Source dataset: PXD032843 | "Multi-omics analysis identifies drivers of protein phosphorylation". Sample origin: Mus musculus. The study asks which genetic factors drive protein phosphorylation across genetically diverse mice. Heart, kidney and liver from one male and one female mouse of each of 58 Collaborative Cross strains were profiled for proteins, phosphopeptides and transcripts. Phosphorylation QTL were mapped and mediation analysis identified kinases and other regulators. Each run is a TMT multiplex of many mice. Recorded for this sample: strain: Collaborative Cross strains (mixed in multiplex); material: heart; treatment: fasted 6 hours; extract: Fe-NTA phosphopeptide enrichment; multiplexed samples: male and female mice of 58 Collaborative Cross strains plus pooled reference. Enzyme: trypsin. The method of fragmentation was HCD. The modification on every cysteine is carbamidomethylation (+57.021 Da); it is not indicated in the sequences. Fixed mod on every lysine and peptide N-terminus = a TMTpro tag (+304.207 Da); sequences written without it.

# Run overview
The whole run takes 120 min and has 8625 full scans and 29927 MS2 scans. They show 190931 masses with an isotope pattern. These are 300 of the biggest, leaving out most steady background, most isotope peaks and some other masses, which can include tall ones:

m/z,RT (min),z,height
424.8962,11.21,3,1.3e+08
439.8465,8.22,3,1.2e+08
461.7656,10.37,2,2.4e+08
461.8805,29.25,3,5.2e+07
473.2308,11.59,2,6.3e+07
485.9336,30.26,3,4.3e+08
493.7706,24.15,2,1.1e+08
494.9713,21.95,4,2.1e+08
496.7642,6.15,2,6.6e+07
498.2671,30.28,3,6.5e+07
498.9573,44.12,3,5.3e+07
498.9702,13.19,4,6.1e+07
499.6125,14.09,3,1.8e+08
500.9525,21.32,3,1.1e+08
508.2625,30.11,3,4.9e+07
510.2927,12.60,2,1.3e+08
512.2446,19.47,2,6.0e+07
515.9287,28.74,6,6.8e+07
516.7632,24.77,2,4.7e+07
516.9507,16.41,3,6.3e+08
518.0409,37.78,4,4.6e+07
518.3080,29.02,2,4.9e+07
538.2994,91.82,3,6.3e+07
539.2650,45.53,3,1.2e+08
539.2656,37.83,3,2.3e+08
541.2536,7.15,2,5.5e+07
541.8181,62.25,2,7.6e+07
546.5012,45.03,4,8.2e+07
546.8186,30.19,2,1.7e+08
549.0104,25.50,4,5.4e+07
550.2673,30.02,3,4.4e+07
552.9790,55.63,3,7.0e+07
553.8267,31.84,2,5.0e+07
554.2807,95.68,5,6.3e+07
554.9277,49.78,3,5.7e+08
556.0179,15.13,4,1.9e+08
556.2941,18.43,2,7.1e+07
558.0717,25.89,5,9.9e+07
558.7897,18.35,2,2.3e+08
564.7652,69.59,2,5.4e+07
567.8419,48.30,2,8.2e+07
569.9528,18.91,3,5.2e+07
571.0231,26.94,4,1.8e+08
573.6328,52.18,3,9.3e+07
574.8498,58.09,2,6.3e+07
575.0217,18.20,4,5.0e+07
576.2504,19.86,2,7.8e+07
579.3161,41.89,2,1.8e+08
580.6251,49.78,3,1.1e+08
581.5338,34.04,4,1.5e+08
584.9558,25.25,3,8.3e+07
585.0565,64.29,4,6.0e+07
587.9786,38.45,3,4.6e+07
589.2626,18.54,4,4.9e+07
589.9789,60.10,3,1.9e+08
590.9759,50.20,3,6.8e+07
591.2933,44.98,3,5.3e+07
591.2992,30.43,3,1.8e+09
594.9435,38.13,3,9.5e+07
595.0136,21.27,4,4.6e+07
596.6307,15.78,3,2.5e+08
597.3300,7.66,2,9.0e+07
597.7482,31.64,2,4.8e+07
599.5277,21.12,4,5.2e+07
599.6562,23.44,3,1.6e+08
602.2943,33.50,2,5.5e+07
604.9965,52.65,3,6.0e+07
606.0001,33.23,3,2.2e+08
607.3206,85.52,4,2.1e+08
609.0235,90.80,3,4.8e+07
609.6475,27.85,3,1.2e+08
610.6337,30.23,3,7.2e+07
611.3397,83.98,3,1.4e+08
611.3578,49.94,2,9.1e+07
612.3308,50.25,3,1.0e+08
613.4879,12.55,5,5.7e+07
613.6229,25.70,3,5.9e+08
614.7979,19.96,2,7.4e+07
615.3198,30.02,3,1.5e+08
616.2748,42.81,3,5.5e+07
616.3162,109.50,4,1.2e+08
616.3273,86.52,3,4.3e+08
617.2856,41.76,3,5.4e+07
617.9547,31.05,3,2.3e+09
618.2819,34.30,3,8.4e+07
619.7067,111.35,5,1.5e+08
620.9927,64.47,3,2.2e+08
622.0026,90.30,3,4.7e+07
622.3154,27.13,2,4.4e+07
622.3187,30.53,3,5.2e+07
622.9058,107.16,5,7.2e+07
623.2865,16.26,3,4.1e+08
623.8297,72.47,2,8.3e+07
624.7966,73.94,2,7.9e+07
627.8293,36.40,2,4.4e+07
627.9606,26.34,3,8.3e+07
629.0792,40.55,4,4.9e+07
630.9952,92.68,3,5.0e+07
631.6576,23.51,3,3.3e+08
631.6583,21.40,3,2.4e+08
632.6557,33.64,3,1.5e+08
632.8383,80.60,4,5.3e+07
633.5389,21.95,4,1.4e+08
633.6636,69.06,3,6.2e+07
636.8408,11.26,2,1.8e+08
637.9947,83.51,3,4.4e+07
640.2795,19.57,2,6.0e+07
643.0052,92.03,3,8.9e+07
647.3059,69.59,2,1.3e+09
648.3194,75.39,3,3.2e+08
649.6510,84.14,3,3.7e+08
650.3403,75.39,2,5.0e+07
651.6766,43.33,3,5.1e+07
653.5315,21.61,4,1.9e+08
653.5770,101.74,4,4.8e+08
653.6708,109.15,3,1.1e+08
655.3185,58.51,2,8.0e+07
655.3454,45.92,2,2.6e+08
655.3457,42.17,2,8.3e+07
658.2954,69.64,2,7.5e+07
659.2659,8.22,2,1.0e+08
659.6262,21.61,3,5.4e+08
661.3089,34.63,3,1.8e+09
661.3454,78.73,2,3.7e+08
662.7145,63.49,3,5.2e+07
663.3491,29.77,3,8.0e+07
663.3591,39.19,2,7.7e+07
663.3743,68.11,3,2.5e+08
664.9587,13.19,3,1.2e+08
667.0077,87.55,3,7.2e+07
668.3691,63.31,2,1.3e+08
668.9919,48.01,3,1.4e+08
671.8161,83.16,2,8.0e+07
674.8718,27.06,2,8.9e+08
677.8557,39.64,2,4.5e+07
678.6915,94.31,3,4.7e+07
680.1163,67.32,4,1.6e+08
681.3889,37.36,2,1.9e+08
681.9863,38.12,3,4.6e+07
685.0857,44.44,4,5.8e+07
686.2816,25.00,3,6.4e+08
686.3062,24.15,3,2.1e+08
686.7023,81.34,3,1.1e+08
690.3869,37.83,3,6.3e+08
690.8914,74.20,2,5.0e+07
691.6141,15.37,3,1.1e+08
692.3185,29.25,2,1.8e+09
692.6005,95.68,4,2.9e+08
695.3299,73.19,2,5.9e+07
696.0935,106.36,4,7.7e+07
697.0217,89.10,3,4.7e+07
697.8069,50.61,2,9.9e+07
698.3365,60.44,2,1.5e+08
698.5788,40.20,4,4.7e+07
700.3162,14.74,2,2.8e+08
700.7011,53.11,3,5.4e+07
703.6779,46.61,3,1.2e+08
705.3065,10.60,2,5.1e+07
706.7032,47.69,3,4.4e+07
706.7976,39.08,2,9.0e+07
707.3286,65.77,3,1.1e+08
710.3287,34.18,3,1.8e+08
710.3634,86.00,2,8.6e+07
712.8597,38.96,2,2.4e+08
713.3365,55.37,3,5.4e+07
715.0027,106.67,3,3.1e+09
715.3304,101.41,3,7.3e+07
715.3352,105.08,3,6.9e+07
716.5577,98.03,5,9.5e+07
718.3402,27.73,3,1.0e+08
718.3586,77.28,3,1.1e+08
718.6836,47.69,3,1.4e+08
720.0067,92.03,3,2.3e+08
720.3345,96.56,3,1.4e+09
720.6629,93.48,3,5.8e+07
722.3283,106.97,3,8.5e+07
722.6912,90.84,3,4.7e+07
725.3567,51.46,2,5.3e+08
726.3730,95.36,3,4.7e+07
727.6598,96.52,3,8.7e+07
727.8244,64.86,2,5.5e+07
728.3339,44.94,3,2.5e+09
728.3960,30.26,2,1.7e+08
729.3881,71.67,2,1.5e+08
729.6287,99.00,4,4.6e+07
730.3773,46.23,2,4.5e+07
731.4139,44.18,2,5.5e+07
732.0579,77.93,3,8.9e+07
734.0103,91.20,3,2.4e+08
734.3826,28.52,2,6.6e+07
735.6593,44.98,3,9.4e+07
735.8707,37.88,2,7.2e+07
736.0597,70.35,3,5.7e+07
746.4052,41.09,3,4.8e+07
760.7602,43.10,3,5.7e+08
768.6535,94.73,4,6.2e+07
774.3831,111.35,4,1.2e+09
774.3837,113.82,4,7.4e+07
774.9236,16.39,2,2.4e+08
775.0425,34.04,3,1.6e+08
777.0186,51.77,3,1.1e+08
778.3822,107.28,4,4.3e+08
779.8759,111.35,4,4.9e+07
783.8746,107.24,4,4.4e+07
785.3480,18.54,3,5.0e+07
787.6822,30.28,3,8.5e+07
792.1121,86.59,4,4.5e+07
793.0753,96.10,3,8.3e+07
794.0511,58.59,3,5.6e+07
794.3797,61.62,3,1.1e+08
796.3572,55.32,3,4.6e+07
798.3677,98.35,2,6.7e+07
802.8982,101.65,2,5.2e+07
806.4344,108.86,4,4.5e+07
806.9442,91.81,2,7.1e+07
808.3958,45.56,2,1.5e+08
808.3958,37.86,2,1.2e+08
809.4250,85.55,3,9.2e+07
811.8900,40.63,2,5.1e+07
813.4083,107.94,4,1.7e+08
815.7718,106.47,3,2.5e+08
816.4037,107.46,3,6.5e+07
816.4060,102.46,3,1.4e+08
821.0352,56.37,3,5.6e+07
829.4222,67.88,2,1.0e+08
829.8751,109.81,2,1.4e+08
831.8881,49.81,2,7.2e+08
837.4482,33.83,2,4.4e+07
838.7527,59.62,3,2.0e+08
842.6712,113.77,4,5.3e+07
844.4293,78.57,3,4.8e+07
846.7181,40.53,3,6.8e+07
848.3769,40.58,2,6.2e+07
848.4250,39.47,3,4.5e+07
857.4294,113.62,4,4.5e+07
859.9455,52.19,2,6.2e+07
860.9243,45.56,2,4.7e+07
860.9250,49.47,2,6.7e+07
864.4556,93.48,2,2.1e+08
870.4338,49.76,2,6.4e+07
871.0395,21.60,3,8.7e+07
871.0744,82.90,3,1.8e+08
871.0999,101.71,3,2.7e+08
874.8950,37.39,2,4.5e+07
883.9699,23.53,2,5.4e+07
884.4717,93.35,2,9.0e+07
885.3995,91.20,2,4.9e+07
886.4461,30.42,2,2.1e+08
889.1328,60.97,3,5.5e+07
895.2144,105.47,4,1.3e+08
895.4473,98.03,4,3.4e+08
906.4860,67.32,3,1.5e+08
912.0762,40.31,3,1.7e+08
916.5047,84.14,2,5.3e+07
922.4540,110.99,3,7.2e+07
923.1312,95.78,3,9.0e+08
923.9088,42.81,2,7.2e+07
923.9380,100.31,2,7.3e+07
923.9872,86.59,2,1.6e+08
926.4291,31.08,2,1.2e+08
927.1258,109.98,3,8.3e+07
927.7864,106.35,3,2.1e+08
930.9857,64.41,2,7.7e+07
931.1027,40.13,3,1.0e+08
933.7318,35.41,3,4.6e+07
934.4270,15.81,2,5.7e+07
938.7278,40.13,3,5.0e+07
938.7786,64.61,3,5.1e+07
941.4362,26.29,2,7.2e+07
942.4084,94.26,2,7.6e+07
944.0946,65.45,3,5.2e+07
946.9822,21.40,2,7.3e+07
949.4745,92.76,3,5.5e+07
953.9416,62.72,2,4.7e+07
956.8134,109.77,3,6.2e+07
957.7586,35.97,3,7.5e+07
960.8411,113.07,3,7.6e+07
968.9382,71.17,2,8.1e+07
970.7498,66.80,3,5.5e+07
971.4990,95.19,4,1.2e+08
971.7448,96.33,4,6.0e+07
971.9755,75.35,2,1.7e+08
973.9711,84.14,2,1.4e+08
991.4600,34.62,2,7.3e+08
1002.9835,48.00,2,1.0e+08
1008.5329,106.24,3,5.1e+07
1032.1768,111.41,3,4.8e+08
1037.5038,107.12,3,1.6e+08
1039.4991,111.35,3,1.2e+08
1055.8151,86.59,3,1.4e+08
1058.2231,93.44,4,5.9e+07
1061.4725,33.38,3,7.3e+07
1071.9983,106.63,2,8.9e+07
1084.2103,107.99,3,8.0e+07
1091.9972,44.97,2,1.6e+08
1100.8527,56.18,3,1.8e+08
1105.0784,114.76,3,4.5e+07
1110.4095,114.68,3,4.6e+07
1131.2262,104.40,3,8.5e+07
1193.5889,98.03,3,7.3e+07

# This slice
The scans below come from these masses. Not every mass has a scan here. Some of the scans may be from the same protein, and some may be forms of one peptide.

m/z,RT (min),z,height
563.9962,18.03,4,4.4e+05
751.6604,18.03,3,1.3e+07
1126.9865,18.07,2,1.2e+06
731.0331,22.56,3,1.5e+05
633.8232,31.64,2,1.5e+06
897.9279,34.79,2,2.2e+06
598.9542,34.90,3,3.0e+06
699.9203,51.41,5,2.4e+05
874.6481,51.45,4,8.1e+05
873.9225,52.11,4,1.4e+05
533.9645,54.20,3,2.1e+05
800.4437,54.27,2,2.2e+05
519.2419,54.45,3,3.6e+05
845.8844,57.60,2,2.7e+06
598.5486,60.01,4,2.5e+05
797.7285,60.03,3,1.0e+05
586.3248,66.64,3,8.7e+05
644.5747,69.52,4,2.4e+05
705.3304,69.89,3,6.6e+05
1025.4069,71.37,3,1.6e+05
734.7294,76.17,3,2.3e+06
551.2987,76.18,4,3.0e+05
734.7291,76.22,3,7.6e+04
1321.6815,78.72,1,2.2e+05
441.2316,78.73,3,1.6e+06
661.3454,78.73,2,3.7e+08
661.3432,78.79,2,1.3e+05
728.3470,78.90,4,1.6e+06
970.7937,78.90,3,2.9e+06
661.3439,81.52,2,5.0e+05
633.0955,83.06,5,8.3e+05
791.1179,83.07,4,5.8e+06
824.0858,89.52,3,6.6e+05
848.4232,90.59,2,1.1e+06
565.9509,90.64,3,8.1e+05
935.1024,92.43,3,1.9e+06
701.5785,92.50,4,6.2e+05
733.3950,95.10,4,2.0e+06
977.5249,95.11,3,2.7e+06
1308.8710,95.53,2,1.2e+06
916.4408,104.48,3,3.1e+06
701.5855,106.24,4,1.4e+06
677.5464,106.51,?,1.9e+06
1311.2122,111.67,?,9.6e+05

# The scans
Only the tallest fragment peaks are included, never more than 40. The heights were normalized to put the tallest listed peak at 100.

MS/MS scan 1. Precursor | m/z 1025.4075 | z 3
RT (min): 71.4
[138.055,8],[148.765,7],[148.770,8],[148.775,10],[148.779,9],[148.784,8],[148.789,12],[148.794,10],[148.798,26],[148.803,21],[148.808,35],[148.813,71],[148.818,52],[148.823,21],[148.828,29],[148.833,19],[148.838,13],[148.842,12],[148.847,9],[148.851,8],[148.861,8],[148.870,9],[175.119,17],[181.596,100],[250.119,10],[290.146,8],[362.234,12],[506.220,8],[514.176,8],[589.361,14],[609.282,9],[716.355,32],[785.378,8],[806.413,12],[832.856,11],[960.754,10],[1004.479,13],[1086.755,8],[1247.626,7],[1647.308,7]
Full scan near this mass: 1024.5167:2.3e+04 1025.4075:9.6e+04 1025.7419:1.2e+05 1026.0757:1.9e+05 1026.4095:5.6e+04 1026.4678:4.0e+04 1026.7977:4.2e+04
Ion assignments:
mz,ion
175.119,y1+
290.146,y2+
506.220,y4+
716.355,y6+
362.234,b1+
589.361,b3+
806.413,b5+
785.378,y7-H3PO4+
1004.479,b7-H3PO4+
Ranking: {"GLNGCES[+79.9663]PDADDYFEHS[+79.9663]PLSEDR": "highly likely, 85%"}
Protein: Myocyte-specific enhancer factor 2A (Mef2a, Q60929)

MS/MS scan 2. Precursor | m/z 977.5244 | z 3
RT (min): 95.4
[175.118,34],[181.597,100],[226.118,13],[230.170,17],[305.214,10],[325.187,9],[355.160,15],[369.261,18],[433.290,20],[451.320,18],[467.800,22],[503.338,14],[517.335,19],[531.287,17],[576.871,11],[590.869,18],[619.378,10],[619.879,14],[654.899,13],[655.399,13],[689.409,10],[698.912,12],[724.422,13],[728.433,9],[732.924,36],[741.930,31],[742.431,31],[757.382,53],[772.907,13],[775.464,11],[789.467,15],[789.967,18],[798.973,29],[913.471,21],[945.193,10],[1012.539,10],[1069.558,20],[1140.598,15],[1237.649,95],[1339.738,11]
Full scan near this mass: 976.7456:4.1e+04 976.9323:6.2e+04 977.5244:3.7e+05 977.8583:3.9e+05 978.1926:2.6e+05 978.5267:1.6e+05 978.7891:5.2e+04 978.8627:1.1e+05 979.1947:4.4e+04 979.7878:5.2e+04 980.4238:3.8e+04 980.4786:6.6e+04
Ion assignments:
mz,ion
175.118,y1+
531.287,y4+
757.382,y6+
913.471,y8+
1012.539,y9+
1069.558,y10+
1140.598,y11+
1237.649,y12+
369.261,b1++
433.290,b2++
467.800,b3-H3PO4++
517.335,b4-H3PO4++
590.869,b5-H3PO4++
619.378,b6-H3PO4++
654.899,b7-H3PO4++
741.930,b9-H3PO4++
226.118,internal PAG
325.187,internal PAGV
355.160,internal PEQ
305.214,intact tag
619.879,b6-H3PO4++ M+1
655.399,b7-H3PO4++ M+1
742.431,b9-H3PO4++ M+1
Ranking: {"KQS[+79.9663]VFGASSLPAGVGVPEQLDR": "almost certain, 99%"}
Protein: Inositol 1,4,5-trisphosphate-gated calcium channel ITPR3 (Itpr3, P70227)

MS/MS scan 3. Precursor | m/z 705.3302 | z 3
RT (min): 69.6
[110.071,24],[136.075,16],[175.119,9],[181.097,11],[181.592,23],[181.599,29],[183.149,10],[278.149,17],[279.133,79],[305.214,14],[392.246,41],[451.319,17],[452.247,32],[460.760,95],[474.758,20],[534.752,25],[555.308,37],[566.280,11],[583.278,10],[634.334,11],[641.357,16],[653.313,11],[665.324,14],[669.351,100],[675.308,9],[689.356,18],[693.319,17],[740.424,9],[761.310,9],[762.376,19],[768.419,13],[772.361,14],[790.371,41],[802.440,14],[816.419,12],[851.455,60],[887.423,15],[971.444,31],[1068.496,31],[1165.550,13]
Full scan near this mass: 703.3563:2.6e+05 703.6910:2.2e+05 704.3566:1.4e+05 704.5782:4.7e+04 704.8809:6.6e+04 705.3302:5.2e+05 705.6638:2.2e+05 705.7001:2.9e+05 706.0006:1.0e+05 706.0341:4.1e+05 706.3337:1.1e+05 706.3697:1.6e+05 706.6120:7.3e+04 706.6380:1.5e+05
Ion assignments:
mz,ion
279.133,y2+
761.310,y6+
971.444,y8+
1068.496,y9+
534.752,y9++
1165.550,y10+
583.278,y10++
392.246,b1+
555.308,b2+
669.351,b3+
768.419,b4+
851.455,b5-H3PO4+
641.357,a3+
740.424,a4+
566.280,internal PPIEE
653.313,internal PPIEES
693.319,internal PIEESH
110.071,immonium H
136.075,immonium Y
305.214,intact tag
Ranking: {"SYNVT[+79.9663]PPPIEESHPY": "almost certain, 99%"}
Protein: Bisphosphoglycerate mutase (Bpgm, P15327)

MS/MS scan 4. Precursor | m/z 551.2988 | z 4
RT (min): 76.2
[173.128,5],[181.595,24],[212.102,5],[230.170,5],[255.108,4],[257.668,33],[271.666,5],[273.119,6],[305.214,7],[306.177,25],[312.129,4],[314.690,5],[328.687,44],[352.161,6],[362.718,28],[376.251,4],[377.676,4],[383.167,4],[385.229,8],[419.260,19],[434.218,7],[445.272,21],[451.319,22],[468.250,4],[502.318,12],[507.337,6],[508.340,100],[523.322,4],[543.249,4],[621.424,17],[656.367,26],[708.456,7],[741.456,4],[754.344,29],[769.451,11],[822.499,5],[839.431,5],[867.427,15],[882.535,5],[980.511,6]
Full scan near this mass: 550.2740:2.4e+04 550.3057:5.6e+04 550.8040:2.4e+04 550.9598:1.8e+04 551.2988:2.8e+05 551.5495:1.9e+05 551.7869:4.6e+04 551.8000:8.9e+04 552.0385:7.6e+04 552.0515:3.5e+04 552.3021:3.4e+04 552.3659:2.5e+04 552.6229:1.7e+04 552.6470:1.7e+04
Ion assignments:
mz,ion
451.319,y1+
508.340,y2+
621.424,y3+
708.456,y4+
822.499,y5+
376.251,b1+
543.249,b2+
754.344,b4+
867.427,b5+
980.511,b6+
445.272,b2-H3PO4+
656.367,b4-H3PO4+
769.451,b5-H3PO4+
882.535,b6-H3PO4+
839.431,a5+
212.102,internal PN
255.108,internal GNT-H2O
273.119,internal GNT
305.214,intact tag
Ranking: {"AS[+79.9663]PNLIGNTGANSLGK": "almost certain, 99%"}
Protein: Myocyte-specific enhancer factor 2A (Mef2a, Q60929)

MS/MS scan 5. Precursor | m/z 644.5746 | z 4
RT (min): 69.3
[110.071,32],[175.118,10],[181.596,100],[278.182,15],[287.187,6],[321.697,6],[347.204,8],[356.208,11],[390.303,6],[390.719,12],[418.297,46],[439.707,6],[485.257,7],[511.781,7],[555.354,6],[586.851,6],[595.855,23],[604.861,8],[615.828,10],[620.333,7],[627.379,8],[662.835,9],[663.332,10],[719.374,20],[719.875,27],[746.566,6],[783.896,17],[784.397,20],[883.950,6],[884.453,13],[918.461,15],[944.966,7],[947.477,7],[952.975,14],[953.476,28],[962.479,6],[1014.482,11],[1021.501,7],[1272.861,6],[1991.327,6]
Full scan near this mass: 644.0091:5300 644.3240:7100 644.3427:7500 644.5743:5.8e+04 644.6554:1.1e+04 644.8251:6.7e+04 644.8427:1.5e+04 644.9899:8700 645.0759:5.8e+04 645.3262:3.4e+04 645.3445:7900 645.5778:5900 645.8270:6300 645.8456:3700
Ion assignments:
mz,ion
175.118,y1+
1014.482,y8+
662.835,y11++
719.374,y12++
783.896,y13++
883.950,y15++
418.297,b1+
555.354,b2+
278.182,b2++
321.697,b3++
918.461,y16-H3PO4++
356.208,b4-H3PO4++
439.707,b5-H2O++
390.303,a1+
110.071,immonium H
663.332,y11++ M+1
719.875,y12++ M+1
784.397,y13++ M+1
884.453,y15++ M+1
Ranking: {"LHSS[+79.9663]SLELGPRPLEQENER": "highly likely, 95%"}
Protein: Cerebellar degeneration-related protein 2-like (Cdr2l, A2A6T1)

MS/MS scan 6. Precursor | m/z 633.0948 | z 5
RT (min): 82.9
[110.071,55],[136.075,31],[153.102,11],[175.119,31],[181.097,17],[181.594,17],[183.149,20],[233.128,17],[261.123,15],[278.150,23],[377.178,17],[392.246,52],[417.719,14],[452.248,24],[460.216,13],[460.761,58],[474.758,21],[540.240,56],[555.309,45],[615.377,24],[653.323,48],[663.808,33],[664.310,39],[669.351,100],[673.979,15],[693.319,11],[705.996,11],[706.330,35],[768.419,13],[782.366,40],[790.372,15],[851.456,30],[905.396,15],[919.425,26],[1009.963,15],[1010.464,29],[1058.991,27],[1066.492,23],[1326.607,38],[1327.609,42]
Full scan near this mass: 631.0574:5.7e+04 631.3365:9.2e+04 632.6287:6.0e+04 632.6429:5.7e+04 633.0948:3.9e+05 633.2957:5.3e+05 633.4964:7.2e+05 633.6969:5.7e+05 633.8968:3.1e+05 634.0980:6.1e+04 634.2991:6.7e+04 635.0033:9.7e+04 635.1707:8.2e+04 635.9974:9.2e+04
Relative to scan 3, this peptide measures about 1047.47 Da heavier. Recurring here: that scan's b1+, b2+, b3+ and b4+. Moved by the same mass: that scan's y2+ to 1326.607 (y10+ here).
Ion assignments:
mz,ion
175.119,y1+
377.178,y3+
540.240,y4+
653.323,y5+
782.366,y6+
919.425,y7+
460.216,y7++
1066.492,y8+
1326.607,y10+
663.808,y10++
1009.963,y16++
705.996,y17+++
392.246,b1+
555.309,b2+
669.351,b3+
768.419,b4+
851.456,b5-H3PO4+
233.128,internal PY-CO
261.123,internal PY
693.319,internal PIEESH
110.071,immonium H
136.075,immonium Y
664.310,y10++ M+1
1010.464,y16++ M+1
1327.609,y10+ M+1
Ranking: {"SYNVT[+79.9663]PPPIEESHPYFHEIYSDR": "almost certain, 99%"}
Protein: Bisphosphoglycerate mutase (Bpgm, P15327)

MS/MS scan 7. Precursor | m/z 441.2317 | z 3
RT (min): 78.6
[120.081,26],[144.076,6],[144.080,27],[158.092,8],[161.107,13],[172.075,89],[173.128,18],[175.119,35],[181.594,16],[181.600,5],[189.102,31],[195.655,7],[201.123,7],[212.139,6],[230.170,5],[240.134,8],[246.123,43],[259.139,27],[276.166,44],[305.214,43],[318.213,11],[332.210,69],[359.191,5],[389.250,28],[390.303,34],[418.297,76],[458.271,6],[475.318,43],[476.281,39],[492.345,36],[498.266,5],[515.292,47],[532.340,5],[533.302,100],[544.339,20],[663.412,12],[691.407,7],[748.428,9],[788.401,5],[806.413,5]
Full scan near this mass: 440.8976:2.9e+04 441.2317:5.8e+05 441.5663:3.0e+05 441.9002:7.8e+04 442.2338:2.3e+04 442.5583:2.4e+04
Ion assignments:
mz,ion
175.119,y1+
276.166,y2+
389.250,y3+
476.281,y4+
533.302,y5+
418.297,b1+
475.318,b2+
158.092,y1-NH3+
259.139,y2-NH3+
458.271,y4-H2O+
515.292,y5-H2O+
806.413,y8-H3PO4+
544.339,b3-H3PO4+
691.407,b4-H3PO4+
748.428,b5-H3PO4+
390.303,a1+
173.128,internal SI-CO
201.123,internal SI
359.191,internal GSIT
120.081,immonium F
305.214,intact tag
Ranking: {"LGS[+79.9663]FGSITR": "almost certain, 99%"}
Protein: Filamin-C (Flnc, Q8VHX6)

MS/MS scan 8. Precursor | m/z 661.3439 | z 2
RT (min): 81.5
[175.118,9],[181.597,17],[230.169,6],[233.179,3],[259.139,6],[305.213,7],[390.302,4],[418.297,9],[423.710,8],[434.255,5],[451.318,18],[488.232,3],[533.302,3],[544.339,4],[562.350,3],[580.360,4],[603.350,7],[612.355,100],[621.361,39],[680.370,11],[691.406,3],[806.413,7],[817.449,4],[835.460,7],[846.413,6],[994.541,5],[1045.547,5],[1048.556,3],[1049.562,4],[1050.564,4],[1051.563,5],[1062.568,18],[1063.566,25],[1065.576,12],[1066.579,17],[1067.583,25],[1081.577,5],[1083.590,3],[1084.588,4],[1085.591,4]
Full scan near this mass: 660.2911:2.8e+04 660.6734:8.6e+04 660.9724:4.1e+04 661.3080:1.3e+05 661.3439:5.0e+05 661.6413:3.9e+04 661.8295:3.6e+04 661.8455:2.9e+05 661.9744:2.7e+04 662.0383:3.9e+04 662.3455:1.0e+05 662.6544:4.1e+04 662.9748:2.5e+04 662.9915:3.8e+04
Same neutral mass as scan 7, in a different charge state, but 3 min later. Shared peaks include scan 7's b1+, y1+ and y5+.
Ion assignments:
mz,ion
175.118,y1+
533.302,y5+
680.370,y6+
418.297,b1+
846.413,b5+
259.139,y2-NH3+
806.413,y8-H3PO4+
544.339,b3-H3PO4+
691.406,b4-H3PO4+
835.460,b6-H3PO4+
390.302,a1+
612.355,parent-H3PO4++
305.213,intact tag
Ranking: {"LGS[+79.9663]FGSITR": "almost certain, 99%"}
Protein: Filamin-C (Flnc, Q8VHX6)

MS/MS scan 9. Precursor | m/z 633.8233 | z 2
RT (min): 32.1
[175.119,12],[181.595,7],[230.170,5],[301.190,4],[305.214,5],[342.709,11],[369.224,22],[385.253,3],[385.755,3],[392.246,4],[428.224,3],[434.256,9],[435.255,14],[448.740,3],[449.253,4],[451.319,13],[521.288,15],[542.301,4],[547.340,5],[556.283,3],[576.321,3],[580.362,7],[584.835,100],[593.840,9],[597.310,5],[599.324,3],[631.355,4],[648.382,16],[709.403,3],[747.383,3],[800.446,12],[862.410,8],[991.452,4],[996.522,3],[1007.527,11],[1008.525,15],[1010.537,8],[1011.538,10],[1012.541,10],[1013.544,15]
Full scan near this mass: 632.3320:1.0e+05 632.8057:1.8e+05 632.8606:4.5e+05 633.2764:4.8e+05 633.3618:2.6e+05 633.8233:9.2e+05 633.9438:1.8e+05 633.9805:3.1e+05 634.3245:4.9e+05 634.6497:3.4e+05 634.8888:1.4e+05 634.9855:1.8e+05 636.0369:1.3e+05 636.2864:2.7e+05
Ion assignments:
mz,ion
175.119,y1+
369.224,y3+
392.246,b1+
521.288,b2+
648.382,y6-H3PO4+
800.446,b5-H3PO4+
584.835,parent-H3PO4++
305.214,intact tag
Ranking: {"SEPIS[+79.9663]PPR": "almost certain, 99%"}
Protein: Myocyte-specific enhancer factor 2A (Mef2a, Q60929)

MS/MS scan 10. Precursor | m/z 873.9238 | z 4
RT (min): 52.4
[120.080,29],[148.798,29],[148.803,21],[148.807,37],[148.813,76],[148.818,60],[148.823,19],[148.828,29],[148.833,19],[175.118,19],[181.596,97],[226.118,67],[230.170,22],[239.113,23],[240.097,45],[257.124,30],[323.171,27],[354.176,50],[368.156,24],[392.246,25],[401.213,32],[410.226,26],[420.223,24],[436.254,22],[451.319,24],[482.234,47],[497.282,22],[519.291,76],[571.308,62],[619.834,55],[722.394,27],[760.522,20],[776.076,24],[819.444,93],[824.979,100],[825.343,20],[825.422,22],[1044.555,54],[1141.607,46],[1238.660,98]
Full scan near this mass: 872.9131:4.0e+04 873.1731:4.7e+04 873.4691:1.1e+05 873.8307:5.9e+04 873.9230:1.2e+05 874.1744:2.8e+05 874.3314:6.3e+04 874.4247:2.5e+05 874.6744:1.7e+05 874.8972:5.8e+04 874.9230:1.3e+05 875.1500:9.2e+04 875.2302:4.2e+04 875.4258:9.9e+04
Ion assignments:
mz,ion
175.118,y1+
497.282,y4+
722.394,y6+
819.444,y7+
410.226,y7++
1044.555,y9+
1141.607,y10+
571.308,y10++
1238.660,y11+
619.834,y11++
436.254,b1+
519.291,b2-H3PO4+
323.171,internal QPP
354.176,internal QQP
420.223,internal QPPP
482.234,internal QQQP
120.080,immonium F
Ranking: {"MT[+79.9663]PSGFQQQQQQPQQQPPPQPPQPQPR": "more likely than not, 80%", "MTPS[+79.9663]GFQQQQQQPQQQPPPQPPQPQPR": "less likely, 5%"}
The doubt is over which residue is modified.
Protein: Myocyte-specific enhancer factor 2A (Mef2a, Q60929)

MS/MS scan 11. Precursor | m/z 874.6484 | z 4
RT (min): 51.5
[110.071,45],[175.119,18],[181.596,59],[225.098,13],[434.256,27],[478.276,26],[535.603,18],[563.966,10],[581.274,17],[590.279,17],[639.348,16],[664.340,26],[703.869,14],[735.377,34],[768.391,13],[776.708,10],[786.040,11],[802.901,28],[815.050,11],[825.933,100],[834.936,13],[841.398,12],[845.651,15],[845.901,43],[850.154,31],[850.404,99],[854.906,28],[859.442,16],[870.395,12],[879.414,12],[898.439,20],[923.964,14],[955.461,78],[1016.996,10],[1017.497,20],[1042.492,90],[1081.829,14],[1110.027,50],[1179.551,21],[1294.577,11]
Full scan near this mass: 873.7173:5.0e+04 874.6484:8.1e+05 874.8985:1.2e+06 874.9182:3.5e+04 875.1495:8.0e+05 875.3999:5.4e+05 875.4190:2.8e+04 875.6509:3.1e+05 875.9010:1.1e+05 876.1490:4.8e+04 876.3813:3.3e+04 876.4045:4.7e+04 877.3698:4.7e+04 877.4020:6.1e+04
Ion assignments:
mz,ion
175.119,y1+
478.276,y4+
664.340,y6+
735.377,y7+
898.439,y8+
955.461,y9+
1042.492,y10+
1179.551,y11+
590.279,y11++
1294.577,y12+
434.256,b1+
639.348,b8++
703.869,b9++
768.391,b10++
181.596,y3-NH3++
581.274,y11-H2O++
802.901,b11-H3PO4++
859.442,b12-H3PO4++
923.964,b13-H3PO4++
1016.996,b15-H3PO4++
1110.027,b17-H3PO4++
850.154,parent-H3PO4++++
870.395,parent-NH3++++
225.098,internal HS
110.071,immonium H
850.404,parent-H3PO4++++ M+1
1017.497,b15-H3PO4++ M+1
Ranking: {"EPERPVQHEES[+79.9663]IEGEADHSGYAGEVGFR": "almost certain, 99%"}
Protein: Ubiquitin recognition factor in ER-associated degradation protein 1 (Ufd1, P70362)

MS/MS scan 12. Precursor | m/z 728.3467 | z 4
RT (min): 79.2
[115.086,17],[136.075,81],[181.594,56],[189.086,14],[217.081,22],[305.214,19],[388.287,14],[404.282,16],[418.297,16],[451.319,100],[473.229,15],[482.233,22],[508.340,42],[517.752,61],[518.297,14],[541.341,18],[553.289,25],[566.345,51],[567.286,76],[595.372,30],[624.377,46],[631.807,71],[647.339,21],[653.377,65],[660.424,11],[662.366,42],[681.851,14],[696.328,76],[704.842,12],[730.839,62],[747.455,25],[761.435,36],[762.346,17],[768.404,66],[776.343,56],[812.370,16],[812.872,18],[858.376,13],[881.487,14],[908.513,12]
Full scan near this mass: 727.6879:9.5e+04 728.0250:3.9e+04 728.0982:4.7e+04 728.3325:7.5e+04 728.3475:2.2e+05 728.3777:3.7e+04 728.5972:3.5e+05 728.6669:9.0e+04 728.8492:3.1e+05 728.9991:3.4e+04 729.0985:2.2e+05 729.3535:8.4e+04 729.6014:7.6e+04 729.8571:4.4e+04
Ion assignments:
mz,ion
451.319,y1+
566.345,y2+
653.377,y3+
768.404,y4+
881.487,y5+
404.282,b1+
541.341,b2+
482.233,b6++
517.752,b7++
567.286,b8++
631.807,b9++
696.328,b10++
776.343,b11++
624.377,b3-H3PO4+
473.229,b6-H2O++
518.297,b8-H3PO4++
647.339,b10-H3PO4++
189.086,internal SE-CO
217.081,internal SE
136.075,immonium Y
305.214,intact tag
Ranking: {"VHT[+79.9663]PSGAVEECYVSELDSDK": "highly likely, 90%", "VHTPS[+79.9663]GAVEECYVSELDSDK": "less likely, 5%"}
The doubt is over which residue is modified.
Protein: Filamin-C (Flnc, Q8VHX6)

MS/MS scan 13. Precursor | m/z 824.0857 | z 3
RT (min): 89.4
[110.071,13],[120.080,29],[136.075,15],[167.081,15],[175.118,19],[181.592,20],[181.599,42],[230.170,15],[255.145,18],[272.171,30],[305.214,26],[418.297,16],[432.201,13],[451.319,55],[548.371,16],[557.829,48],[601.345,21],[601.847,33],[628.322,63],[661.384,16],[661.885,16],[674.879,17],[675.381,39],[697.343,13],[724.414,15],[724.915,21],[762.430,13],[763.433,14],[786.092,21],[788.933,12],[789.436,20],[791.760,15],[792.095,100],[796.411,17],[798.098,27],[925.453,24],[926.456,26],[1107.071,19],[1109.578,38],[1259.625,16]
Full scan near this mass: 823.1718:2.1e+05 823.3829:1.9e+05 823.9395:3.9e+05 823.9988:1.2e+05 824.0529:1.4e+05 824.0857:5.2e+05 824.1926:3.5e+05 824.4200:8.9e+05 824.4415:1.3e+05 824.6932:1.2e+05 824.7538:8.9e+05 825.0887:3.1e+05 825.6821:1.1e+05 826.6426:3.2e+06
Ion assignments:
mz,ion
175.118,y1+
272.171,y2+
432.201,y3+
628.322,y5+
557.829,b7++
601.345,b8++
674.879,b9++
724.414,b10++
788.933,b11++
255.145,y2-NH3+
697.343,y6-H3PO4+
796.411,y7-H3PO4+
925.453,y8-H3PO4+
120.080,immonium F
305.214,intact tag
724.915,b10++ M+1
789.436,b11++ M+1
926.456,y8-H3PO4+ M+1
Ranking: {"RPLSIQDSFVEVS[+79.9663]PVCPR": "almost certain, 99%"}
Protein: Semaphorin-4B (Sema4b, Q62179)

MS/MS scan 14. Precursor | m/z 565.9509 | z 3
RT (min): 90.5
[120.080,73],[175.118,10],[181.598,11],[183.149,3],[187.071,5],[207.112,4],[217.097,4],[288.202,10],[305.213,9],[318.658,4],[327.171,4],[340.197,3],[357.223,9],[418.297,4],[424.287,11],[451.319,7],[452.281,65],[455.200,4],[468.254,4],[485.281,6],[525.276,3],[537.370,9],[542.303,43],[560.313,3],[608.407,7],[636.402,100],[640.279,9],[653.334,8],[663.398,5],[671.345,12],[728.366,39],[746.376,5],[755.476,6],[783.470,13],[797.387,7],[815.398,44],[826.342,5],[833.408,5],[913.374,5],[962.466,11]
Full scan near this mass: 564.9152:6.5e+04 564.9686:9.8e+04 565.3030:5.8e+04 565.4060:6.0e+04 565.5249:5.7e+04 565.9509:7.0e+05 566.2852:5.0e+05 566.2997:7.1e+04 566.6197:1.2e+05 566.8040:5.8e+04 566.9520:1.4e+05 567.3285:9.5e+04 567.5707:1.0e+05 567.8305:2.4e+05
Ion assignments:
mz,ion
175.118,y1+
288.202,y2+
455.200,y3+
640.279,y5+
826.342,y7+
913.374,y8+
452.281,b1+
636.402,b3+
783.470,b4+
357.223,y3-H3PO4+
485.281,y4-H3PO4+
542.303,y5-H3PO4+
671.345,y6-H3PO4+
728.366,y7-H3PO4+
815.398,y8-H3PO4+
962.466,y9-H3PO4+
424.287,a1+
537.370,a2+
608.407,a3+
755.476,a4+
187.071,internal GE
120.080,immonium F
305.213,intact tag
Ranking: {"FIAFSGEGQS[+79.9663]LR": "almost certain, 99%"}
Protein: Ubiquitin recognition factor in ER-associated degradation protein 1 (Ufd1, P70362)

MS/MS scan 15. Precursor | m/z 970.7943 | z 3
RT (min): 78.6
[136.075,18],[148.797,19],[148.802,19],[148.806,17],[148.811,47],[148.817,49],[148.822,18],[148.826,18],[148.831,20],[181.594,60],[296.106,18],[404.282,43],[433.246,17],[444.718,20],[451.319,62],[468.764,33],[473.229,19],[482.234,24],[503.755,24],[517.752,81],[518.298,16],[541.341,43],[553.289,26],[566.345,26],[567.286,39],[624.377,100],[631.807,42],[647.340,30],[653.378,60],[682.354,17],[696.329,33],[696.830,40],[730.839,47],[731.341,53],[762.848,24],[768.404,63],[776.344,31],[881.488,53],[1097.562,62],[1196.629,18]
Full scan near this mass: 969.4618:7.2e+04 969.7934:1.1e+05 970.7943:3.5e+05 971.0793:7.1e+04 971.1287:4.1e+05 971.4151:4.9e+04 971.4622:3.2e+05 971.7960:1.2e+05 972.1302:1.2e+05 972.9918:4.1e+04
Same neutral mass as scan 12, at another charge. Shared peaks include that scan's b9++, b10++, b11++, y1+, y2+, y3+, y4+ and y5+.
Ion assignments:
mz,ion
451.319,y1+
566.345,y2+
653.378,y3+
768.404,y4+
881.488,y5+
1097.562,y7+
1196.629,y8+
404.282,b1+
541.341,b2+
482.234,b6++
517.752,b7++
567.286,b8++
631.807,b9++
696.329,b10++
776.344,b11++
624.377,b3-H3PO4+
444.718,b5-H2O++
433.246,b6-H3PO4++
473.229,b6-H2O++
468.764,b7-H3PO4++
518.298,b8-H3PO4++
647.340,b10-H3PO4++
136.075,immonium Y
696.830,b10++ M+1
Ranking: {"VHT[+79.9663]PSGAVEECYVSELDSDK": "highly likely, 85%", "VHTPS[+79.9663]GAVEECYVSELDSDK": "less likely, 10%"}
The doubt is over which residue is modified.
Protein: Filamin-C (Flnc, Q8VHX6)

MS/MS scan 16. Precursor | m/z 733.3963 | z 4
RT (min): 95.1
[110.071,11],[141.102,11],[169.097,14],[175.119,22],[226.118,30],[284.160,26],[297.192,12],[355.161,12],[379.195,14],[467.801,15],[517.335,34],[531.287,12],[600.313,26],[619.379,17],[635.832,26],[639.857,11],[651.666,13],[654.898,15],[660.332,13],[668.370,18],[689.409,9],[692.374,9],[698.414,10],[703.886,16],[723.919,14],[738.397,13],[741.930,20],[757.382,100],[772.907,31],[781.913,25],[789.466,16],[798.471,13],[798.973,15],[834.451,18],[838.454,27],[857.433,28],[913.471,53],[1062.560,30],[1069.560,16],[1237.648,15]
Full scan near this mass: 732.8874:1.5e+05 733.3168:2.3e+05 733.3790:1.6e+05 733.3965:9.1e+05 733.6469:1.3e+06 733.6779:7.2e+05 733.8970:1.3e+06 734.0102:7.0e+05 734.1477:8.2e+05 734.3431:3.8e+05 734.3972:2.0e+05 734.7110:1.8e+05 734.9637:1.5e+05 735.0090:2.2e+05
The same neutral mass as scan 2, at another charge and at about the same time. Recurring here: scan 2's y1+, y4+, y6+, y8+, y10+ and y12+.
Ion assignments:
mz,ion
175.119,y1+
531.287,y4+
660.332,y5+
757.382,y6+
379.195,y6++
913.471,y8+
1069.560,y10+
1237.648,y12+
639.857,b5++
668.370,b6++
703.886,b7++
467.801,b3-H3PO4++
517.335,b4-H3PO4++
619.379,b6-H3PO4++
654.898,b7-H3PO4++
698.414,b8-H3PO4++
738.397,b8-H2O++
741.930,b9-H3PO4++
781.913,b9-H2O++
798.471,b10-H3PO4++
141.102,internal PA-CO
169.097,internal PA
226.118,internal PAG
355.161,internal PEQ
798.973,b10-H3PO4++ M+1
Ranking: {"KQS[+79.9663]VFGASSLPAGVGVPEQLDR": "almost certain, 99%"}
Protein: Inositol 1,4,5-trisphosphate-gated calcium channel ITPR3 (Itpr3, P70227)

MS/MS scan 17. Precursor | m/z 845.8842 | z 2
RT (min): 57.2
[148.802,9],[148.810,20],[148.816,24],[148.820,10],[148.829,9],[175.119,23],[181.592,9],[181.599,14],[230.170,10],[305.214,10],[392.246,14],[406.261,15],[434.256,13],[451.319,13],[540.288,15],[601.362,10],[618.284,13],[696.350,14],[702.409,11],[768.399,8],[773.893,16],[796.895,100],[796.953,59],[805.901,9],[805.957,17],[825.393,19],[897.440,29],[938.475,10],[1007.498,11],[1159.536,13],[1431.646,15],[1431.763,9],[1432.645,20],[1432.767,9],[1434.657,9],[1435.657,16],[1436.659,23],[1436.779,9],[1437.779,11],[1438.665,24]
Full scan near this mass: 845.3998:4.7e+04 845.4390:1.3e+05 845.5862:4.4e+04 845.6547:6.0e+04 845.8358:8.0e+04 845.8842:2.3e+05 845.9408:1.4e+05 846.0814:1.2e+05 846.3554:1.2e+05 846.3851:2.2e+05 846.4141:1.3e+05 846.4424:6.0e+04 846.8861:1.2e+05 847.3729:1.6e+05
Ion assignments:
mz,ion
175.119,y1+
434.256,b1+
696.350,b3+
825.393,b4+
768.399,y7-H3PO4+
897.440,y8-H3PO4+
1159.536,y10-H3PO4+
406.261,a1+
796.895,parent-H3PO4++
305.214,intact tag
Ranking: {"EDFEPS[+79.9663]VEQAR": "more likely than not, 70%"}
Protein: DNA repair protein RAD52 homolog (Rad52, P43352), if the peptide is right

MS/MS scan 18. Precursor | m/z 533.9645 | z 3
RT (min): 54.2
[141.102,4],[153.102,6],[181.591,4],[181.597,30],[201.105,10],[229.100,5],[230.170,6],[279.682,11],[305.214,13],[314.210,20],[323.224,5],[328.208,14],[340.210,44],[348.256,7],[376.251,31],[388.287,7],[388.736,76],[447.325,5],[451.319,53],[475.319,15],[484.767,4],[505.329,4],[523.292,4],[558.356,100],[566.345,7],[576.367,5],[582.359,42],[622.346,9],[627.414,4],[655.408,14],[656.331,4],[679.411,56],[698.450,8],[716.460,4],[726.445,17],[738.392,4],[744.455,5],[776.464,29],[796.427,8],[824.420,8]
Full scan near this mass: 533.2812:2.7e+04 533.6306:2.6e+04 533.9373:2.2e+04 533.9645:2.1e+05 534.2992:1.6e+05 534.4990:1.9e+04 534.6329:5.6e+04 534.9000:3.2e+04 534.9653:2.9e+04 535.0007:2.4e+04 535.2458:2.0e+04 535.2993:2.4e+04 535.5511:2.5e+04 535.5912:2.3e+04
Ion assignments:
mz,ion
451.319,y1+
582.359,y2+
679.411,y3+
340.210,y3++
776.464,y4+
388.736,y4++
376.251,b1+
475.319,b2+
656.331,b3+
824.420,b5+
558.356,b3-H3PO4+
655.408,b4-H3PO4+
726.445,b5-H3PO4+
348.256,a1+
447.325,a2+
796.427,a5+
201.105,internal PM-CO
229.100,internal PM
305.214,intact tag
Ranking: {"AVT[+79.9663]PAPPMK": "almost certain, 99%"}
Protein: NADH dehydrogenase [ubiquinone] 1 alpha subcomplex subunit 7 (Ndufa7, Q9Z1P6)

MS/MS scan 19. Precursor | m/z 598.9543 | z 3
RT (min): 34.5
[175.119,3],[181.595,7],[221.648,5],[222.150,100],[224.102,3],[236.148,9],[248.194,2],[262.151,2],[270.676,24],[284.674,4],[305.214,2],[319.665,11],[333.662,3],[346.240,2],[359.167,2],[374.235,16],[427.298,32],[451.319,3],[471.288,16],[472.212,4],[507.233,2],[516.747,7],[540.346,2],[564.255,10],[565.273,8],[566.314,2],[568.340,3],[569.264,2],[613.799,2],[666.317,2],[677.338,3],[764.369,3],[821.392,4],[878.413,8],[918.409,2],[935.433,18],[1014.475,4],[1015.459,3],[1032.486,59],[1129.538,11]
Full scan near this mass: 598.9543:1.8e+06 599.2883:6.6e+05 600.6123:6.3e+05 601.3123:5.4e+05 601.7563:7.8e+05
Ion assignments:
mz,ion
175.119,y1+
262.151,y2+
507.233,y4+
564.255,y5+
677.338,y6+
764.369,y7+
821.392,y8+
878.413,y9+
935.433,y10+
1032.486,y11+
516.747,y11++
1129.538,y12+
565.273,y12++
613.799,y13++
472.212,b1+
569.264,b2+
666.317,b3+
359.167,y3-NH3+
918.409,y10-NH3+
1014.475,y11-H2O+
1015.459,y11-NH3+
471.288,b2-H3PO4+
568.340,b3-H3PO4+
305.214,intact tag
Ranking: {"S[+79.9663]PPPPGGGSLGMNSR": "almost certain, 99%"}
Protein: Myocyte-specific enhancer factor 2A (Mef2a, Q60929)

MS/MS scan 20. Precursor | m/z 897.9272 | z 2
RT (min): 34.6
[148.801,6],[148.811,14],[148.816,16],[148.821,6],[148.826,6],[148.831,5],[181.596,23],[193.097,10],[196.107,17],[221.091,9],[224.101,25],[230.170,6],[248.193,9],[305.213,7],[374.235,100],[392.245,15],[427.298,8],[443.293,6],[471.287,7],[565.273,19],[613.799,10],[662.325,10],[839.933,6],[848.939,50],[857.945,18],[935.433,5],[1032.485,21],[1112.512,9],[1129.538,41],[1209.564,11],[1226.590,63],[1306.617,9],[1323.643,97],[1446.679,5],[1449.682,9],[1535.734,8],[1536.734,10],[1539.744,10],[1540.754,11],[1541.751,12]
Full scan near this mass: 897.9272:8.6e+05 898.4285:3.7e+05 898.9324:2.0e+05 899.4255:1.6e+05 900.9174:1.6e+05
Same neutral mass as scan 19, at another charge and at about the same time. Recurring here: scan 19's y10+, y11+, y12+, y12++ and y13++.
Ion assignments:
mz,ion
935.433,y10+
1032.485,y11+
1129.538,y12+
565.273,y12++
1226.590,y13+
613.799,y13++
1323.643,y14+
662.325,y14++
1112.512,y12-NH3+
1209.564,y13-NH3+
1306.617,y14-NH3+
471.287,b2-H3PO4+
848.939,parent-H3PO4++
305.213,intact tag
Ranking: {"S[+79.9663]PPPPGGGSLGMNSR": "highly likely, 90%"}
Protein: Myocyte-specific enhancer factor 2A (Mef2a, Q60929)

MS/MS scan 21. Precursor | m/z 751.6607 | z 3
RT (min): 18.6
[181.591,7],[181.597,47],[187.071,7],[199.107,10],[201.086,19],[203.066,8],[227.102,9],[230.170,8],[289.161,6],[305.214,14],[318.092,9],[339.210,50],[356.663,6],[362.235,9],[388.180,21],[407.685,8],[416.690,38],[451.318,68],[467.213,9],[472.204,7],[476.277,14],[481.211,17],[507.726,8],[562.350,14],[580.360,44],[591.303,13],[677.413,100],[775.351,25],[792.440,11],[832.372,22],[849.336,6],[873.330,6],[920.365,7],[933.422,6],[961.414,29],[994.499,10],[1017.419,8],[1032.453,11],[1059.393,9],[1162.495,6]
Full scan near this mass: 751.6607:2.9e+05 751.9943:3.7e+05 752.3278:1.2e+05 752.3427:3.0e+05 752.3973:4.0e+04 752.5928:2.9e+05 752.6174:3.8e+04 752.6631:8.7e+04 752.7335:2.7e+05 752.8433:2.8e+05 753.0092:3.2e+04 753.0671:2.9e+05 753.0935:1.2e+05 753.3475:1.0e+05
Ion assignments:
mz,ion
451.318,y1+
580.360,y2+
677.413,y3+
339.210,y3++
792.440,y4+
994.499,y6+
362.235,b1+
476.277,b2+
591.303,b3+
873.330,b5+
1059.393,b7+
562.350,y2-H2O+
775.351,b5-H3PO4+
832.372,b6-H3PO4+
961.414,b7-H3PO4+
1032.453,b8-H3PO4+
187.071,internal GE
199.107,internal PE-CO
201.086,internal EA
203.066,internal SD
227.102,internal PE
318.092,internal SDD
305.214,intact tag
Ranking: {"GNDS[+79.9663]DGEAESDDPEK": "almost certain, 99%"}
Protein: Vacuolar protein sorting-associated protein 4B (Vps4b, P46467)

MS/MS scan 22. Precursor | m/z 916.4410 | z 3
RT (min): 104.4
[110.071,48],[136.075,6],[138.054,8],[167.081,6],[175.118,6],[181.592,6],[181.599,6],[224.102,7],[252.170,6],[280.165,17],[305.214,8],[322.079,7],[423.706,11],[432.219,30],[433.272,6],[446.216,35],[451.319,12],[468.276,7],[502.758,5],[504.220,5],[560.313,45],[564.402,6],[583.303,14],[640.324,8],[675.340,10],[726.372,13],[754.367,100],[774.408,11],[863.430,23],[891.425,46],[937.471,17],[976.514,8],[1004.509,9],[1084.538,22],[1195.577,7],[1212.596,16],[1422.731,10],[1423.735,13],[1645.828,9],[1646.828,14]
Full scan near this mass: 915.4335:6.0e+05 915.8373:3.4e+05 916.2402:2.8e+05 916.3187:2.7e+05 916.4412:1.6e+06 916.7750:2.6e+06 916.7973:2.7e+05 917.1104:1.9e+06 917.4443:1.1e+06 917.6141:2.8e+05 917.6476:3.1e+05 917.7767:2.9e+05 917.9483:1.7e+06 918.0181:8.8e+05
Ion assignments:
mz,ion
175.118,y1+
560.313,y5+
675.340,y6+
774.408,y7+
937.471,y8+
1084.538,y9+
1212.596,y10+
1422.731,y12+
468.276,b1+
583.303,b2+
640.324,b3+
754.367,b4+
891.425,b5+
446.216,b5++
1004.509,b6+
502.758,b6++
1195.577,y10-NH3+
1645.828,y15-H3PO4+
726.372,a4+
863.430,a5+
976.514,a6+
322.079,internal PGS[+79.9663]
110.071,immonium H
136.075,immonium Y
305.214,intact tag
1423.735,y12+ M+1
1646.828,y15-H3PO4+ M+1
Ranking: {"YDGNHIPGS[+79.9663]PLQFYVDAINSR": "almost certain, 99%"}
Protein: Filamin-C (Flnc, Q8VHX6)

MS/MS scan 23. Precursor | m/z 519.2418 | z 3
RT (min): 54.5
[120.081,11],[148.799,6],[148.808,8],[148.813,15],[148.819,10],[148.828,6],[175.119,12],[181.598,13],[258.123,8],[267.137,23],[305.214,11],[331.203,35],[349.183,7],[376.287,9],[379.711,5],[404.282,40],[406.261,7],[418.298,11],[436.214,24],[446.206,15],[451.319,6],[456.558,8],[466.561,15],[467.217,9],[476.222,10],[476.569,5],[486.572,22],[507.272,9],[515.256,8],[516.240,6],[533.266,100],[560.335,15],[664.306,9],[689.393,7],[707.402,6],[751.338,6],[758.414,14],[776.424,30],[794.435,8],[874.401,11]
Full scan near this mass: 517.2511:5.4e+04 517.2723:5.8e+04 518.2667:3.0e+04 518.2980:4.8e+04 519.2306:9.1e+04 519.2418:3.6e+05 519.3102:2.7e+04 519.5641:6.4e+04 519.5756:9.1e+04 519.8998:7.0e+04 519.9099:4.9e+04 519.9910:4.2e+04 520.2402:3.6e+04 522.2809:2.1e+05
Ion assignments:
mz,ion
175.119,y1+
349.183,y3+
436.214,y4+
533.266,y5+
267.137,y5++
664.306,y6+
751.338,y7+
404.282,b1+
515.256,y5-H2O+
516.240,y5-NH3+
560.335,b3-H3PO4+
707.402,b4-H3PO4+
794.435,b5-H3PO4+
874.401,b5-H2O+
376.287,a1+
120.081,immonium F
305.214,intact tag
Ranking: {"VSS[+79.9663]FSMPSSSR": "more likely than not, 65%", "VS[+79.9663]SFSMPSSSR": "less likely, 35%"}
The doubt is over which residue is modified.
Protein: Inositol 1,4,5-trisphosphate-gated calcium channel ITPR3 (Itpr3, P70227)

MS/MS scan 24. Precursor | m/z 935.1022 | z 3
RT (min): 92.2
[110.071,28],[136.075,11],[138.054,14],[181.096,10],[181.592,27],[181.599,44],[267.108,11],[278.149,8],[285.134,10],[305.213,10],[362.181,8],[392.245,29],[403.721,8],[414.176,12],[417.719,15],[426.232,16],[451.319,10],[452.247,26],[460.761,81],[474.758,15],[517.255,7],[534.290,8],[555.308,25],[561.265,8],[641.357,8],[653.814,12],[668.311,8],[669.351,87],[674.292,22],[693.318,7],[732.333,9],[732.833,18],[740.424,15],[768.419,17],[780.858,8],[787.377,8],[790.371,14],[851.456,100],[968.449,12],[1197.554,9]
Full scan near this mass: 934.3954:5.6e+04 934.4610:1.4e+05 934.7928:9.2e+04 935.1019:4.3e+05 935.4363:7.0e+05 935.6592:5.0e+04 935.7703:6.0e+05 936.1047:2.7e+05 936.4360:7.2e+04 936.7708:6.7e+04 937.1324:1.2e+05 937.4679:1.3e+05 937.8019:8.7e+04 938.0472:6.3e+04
Compared with scan 6, this peptide measures about 358.15 Da lighter. Recurring here: that scan's b1+, b2+, b3+ and b4+. Shifted by that mass: scan 6's y7+ to 561.265 (y4+ here), y10+ to 968.449 (y7+ here).
Ion assignments:
mz,ion
561.265,y4+
968.449,y7+
392.245,b1+
555.308,b2+
669.351,b3+
768.419,b4+
851.456,b5-H3PO4+
641.357,a3+
740.424,a4+
267.108,internal HE
285.134,internal FH
414.176,internal FHE
534.290,internal PPPIE
674.292,internal PYFHE
693.318,internal PIEESH
787.377,internal PYFHEI
110.071,immonium H
136.075,immonium Y
305.213,intact tag
Ranking: {"SYNVT[+79.9663]PPPIEESHPYFHEIY": "highly likely, 90%"}
Protein: Bisphosphoglycerate mutase (Bpgm, P15327)

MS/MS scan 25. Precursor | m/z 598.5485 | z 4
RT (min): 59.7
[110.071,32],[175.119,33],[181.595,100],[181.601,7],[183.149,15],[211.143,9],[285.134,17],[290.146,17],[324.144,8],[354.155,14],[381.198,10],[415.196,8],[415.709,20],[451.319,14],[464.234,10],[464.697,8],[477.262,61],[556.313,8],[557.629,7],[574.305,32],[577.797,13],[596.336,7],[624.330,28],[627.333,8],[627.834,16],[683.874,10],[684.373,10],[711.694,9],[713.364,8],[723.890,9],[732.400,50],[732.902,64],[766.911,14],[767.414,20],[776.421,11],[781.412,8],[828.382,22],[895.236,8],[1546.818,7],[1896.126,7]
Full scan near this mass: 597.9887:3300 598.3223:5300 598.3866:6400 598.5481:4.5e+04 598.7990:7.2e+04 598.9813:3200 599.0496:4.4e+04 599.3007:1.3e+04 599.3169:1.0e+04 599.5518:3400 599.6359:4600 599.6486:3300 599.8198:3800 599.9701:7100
Ion assignments:
mz,ion
175.119,y1+
290.146,y2+
828.382,y7+
577.797,y10++
627.333,y11++
683.874,y12++
732.400,y13++
477.262,b2+
624.330,b3+
381.198,b4++
464.697,b5++
723.890,y13-NH3++
766.911,y14-H3PO4++
415.709,b5-H3PO4++
464.234,b6-H3PO4++
596.336,a3+
183.149,internal PI-CO
211.143,internal PI
285.134,internal FH
110.071,immonium H
684.373,y12++ M+1
732.902,y13++ M+1
767.414,y14-H3PO4++ M+1
Ranking: {"GDFHS[+79.9663]PIVLGRPPNTEDR": "almost certain, 99%"}
Protein: Myocyte-specific enhancer factor 2A (Mef2a, Q60929)

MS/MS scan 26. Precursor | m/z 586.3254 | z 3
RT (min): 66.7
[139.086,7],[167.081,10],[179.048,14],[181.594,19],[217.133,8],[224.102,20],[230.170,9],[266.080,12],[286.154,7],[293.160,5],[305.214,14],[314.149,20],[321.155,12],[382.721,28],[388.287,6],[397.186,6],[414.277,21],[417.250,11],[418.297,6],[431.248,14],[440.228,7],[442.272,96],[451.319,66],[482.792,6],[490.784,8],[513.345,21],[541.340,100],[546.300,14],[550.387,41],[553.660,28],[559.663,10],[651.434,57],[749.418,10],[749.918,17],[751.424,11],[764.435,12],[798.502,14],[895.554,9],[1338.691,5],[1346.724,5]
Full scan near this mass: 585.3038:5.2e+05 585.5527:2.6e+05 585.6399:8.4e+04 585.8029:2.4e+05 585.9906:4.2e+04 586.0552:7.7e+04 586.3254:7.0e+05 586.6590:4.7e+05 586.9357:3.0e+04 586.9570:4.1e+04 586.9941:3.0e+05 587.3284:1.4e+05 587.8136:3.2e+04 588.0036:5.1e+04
Ion assignments:
mz,ion
451.319,y1+
550.387,y2+
651.434,y3+
798.502,y4+
895.554,y5+
442.272,b1+
541.340,b2+
482.792,y6-H3PO4++
764.435,b5-H3PO4+
382.721,b5-H3PO4++
431.248,b6-H3PO4++
414.277,a1+
513.345,a2+
553.660,parent-H3PO4+++
305.214,intact tag
Ranking: {"HVPGS[+79.9663]PFTVK": "almost certain, 99%"}
Protein: Filamin-C (Flnc, Q8VHX6) (or a close relative)

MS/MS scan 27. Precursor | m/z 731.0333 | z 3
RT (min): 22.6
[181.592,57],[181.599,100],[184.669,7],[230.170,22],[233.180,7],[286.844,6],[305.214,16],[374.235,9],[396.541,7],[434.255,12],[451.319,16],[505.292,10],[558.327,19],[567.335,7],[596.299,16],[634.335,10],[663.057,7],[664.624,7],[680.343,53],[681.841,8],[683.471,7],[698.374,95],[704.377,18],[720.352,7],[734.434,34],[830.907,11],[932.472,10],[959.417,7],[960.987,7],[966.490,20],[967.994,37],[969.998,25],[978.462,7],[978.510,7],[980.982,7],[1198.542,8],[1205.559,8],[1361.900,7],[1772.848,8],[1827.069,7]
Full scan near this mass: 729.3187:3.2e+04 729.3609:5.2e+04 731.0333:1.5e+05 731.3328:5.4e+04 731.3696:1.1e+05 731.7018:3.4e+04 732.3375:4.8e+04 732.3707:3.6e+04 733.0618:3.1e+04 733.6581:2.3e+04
Ion assignments:
mz,ion
451.319,y1+
734.434,y4+
434.255,b1+
505.292,b2+
634.335,b3+
978.462,b6+
596.299,b8++
558.327,y8-H3PO4++
680.343,b10-H3PO4++
698.374,parent-H3PO4+++
305.214,intact tag
Ranking: {"EAETQDGRVS[+79.9663]PGEK": "almost certain, 99%"}
Protein: Periaxin (Prx, O55103)

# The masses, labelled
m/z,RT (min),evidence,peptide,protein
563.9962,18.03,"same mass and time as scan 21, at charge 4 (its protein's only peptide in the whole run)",GNDS[+79.9663]DGEAESDDPEK,Vps4b (rests on one peptide)
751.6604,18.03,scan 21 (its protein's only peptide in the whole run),GNDS[+79.9663]DGEAESDDPEK,Vps4b (rests on one peptide)
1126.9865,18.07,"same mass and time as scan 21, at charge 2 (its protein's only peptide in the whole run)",GNDS[+79.9663]DGEAESDDPEK,Vps4b (rests on one peptide)
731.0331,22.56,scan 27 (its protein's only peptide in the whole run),EAETQDGRVS[+79.9663]PGEK,Prx (rests on one peptide)
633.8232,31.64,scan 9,SEPIS[+79.9663]PPR,Mef2a
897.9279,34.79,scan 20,S[+79.9663]PPPPGGGSLGMNSR,Mef2a
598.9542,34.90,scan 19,S[+79.9663]PPPPGGGSLGMNSR,Mef2a
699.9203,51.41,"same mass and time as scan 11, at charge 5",EPERPVQHEES[+79.9663]IEGEADHSGYAGEVGFR,Ufd1
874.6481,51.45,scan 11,EPERPVQHEES[+79.9663]IEGEADHSGYAGEVGFR,Ufd1
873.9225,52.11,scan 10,MT[+79.9663]PSGFQQQQQQPQQQPPPQPPQPQPR (site uncertain),Mef2a
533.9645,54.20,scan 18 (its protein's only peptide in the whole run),AVT[+79.9663]PAPPMK,Ndufa7 (rests on one peptide)
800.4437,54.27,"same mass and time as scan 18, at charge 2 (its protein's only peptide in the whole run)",AVT[+79.9663]PAPPMK,Ndufa7 (rests on one peptide)
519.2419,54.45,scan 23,VSS[+79.9663]FSMPSSSR (site uncertain),Itpr3
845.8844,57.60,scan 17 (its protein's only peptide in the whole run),EDFEPS[+79.9663]VEQAR (uncertain),"Rad52, if the peptide is right (rests on one peptide)"
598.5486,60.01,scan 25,GDFHS[+79.9663]PIVLGRPPNTEDR,Mef2a
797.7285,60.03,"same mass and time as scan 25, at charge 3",GDFHS[+79.9663]PIVLGRPPNTEDR,Mef2a
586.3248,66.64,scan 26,HVPGS[+79.9663]PFTVK,Flnc (or a close relative)
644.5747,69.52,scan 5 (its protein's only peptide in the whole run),LHSS[+79.9663]SLELGPRPLEQENER,Cdr2l (rests on one peptide)
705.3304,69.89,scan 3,SYNVT[+79.9663]PPPIEESHPY,Bpgm
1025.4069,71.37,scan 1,GLNGCES[+79.9663]PDADDYFEHS[+79.9663]PLSEDR,Mef2a
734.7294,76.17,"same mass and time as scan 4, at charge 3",AS[+79.9663]PNLIGNTGANSLGK,Mef2a
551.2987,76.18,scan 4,AS[+79.9663]PNLIGNTGANSLGK,Mef2a
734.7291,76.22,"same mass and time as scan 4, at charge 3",AS[+79.9663]PNLIGNTGANSLGK,Mef2a
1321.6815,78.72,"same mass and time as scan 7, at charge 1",LGS[+79.9663]FGSITR,Flnc
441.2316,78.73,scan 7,LGS[+79.9663]FGSITR,Flnc
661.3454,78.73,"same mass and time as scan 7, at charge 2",LGS[+79.9663]FGSITR,Flnc
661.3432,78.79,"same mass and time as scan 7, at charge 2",LGS[+79.9663]FGSITR,Flnc
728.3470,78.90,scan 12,VHT[+79.9663]PSGAVEECYVSELDSDK (site uncertain),Flnc
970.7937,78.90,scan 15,VHT[+79.9663]PSGAVEECYVSELDSDK (site uncertain),Flnc
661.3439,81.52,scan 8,LGS[+79.9663]FGSITR,Flnc
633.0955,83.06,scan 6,SYNVT[+79.9663]PPPIEESHPYFHEIYSDR,Bpgm
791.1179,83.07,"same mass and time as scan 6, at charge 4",SYNVT[+79.9663]PPPIEESHPYFHEIYSDR,Bpgm
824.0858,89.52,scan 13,RPLSIQDSFVEVS[+79.9663]PVCPR,Sema4b
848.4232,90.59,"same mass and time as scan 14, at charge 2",FIAFSGEGQS[+79.9663]LR,Ufd1
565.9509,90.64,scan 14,FIAFSGEGQS[+79.9663]LR,Ufd1
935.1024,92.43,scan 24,SYNVT[+79.9663]PPPIEESHPYFHEIY,Bpgm
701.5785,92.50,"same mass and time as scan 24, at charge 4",SYNVT[+79.9663]PPPIEESHPYFHEIY,Bpgm
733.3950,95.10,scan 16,KQS[+79.9663]VFGASSLPAGVGVPEQLDR,Itpr3
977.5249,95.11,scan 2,KQS[+79.9663]VFGASSLPAGVGVPEQLDR,Itpr3
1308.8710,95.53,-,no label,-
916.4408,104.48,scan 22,YDGNHIPGS[+79.9663]PLQFYVDAINSR,Flnc
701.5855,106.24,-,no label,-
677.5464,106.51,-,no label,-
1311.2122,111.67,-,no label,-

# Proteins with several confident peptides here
- Scans 1, 4, 9, 10, 19, 20 and 25: 6 peptides of Myocyte-specific enhancer factor 2A (Mef2a, Q60929). These scans cover residues 92-114, 232-247, 253-267, 402-409, 412-438 and 466-483 of its 498 residues.
- Scans 2, 16 and 23: 2 peptides of Inositol 1,4,5-trisphosphate-gated calcium channel ITPR3 (Itpr3, P70227). These scans cover residues 932-953 and 1830-1840 of its 2670 residues.
- Scans 3, 6 and 24: 3 peptides of Bisphosphoglycerate mutase (Bpgm, P15327). These scans cover residues 118-140 of its 259 residues.
- Scans 7, 8, 12, 15, 22 and 26: 4 peptides of Filamin-C (Flnc, Q8VHX6). These scans cover residues 1841-1861, 2119-2128, 2232-2240 and 2445-2464 of its 2726 residues. 1 of the peptides could also come from a close relative.
- Scans 11 and 14: 2 peptides of Ubiquitin recognition factor in ER-associated degradation protein 1 (Ufd1, P70362). These scans cover residues 199-226 and 290-301 of its 307 residues.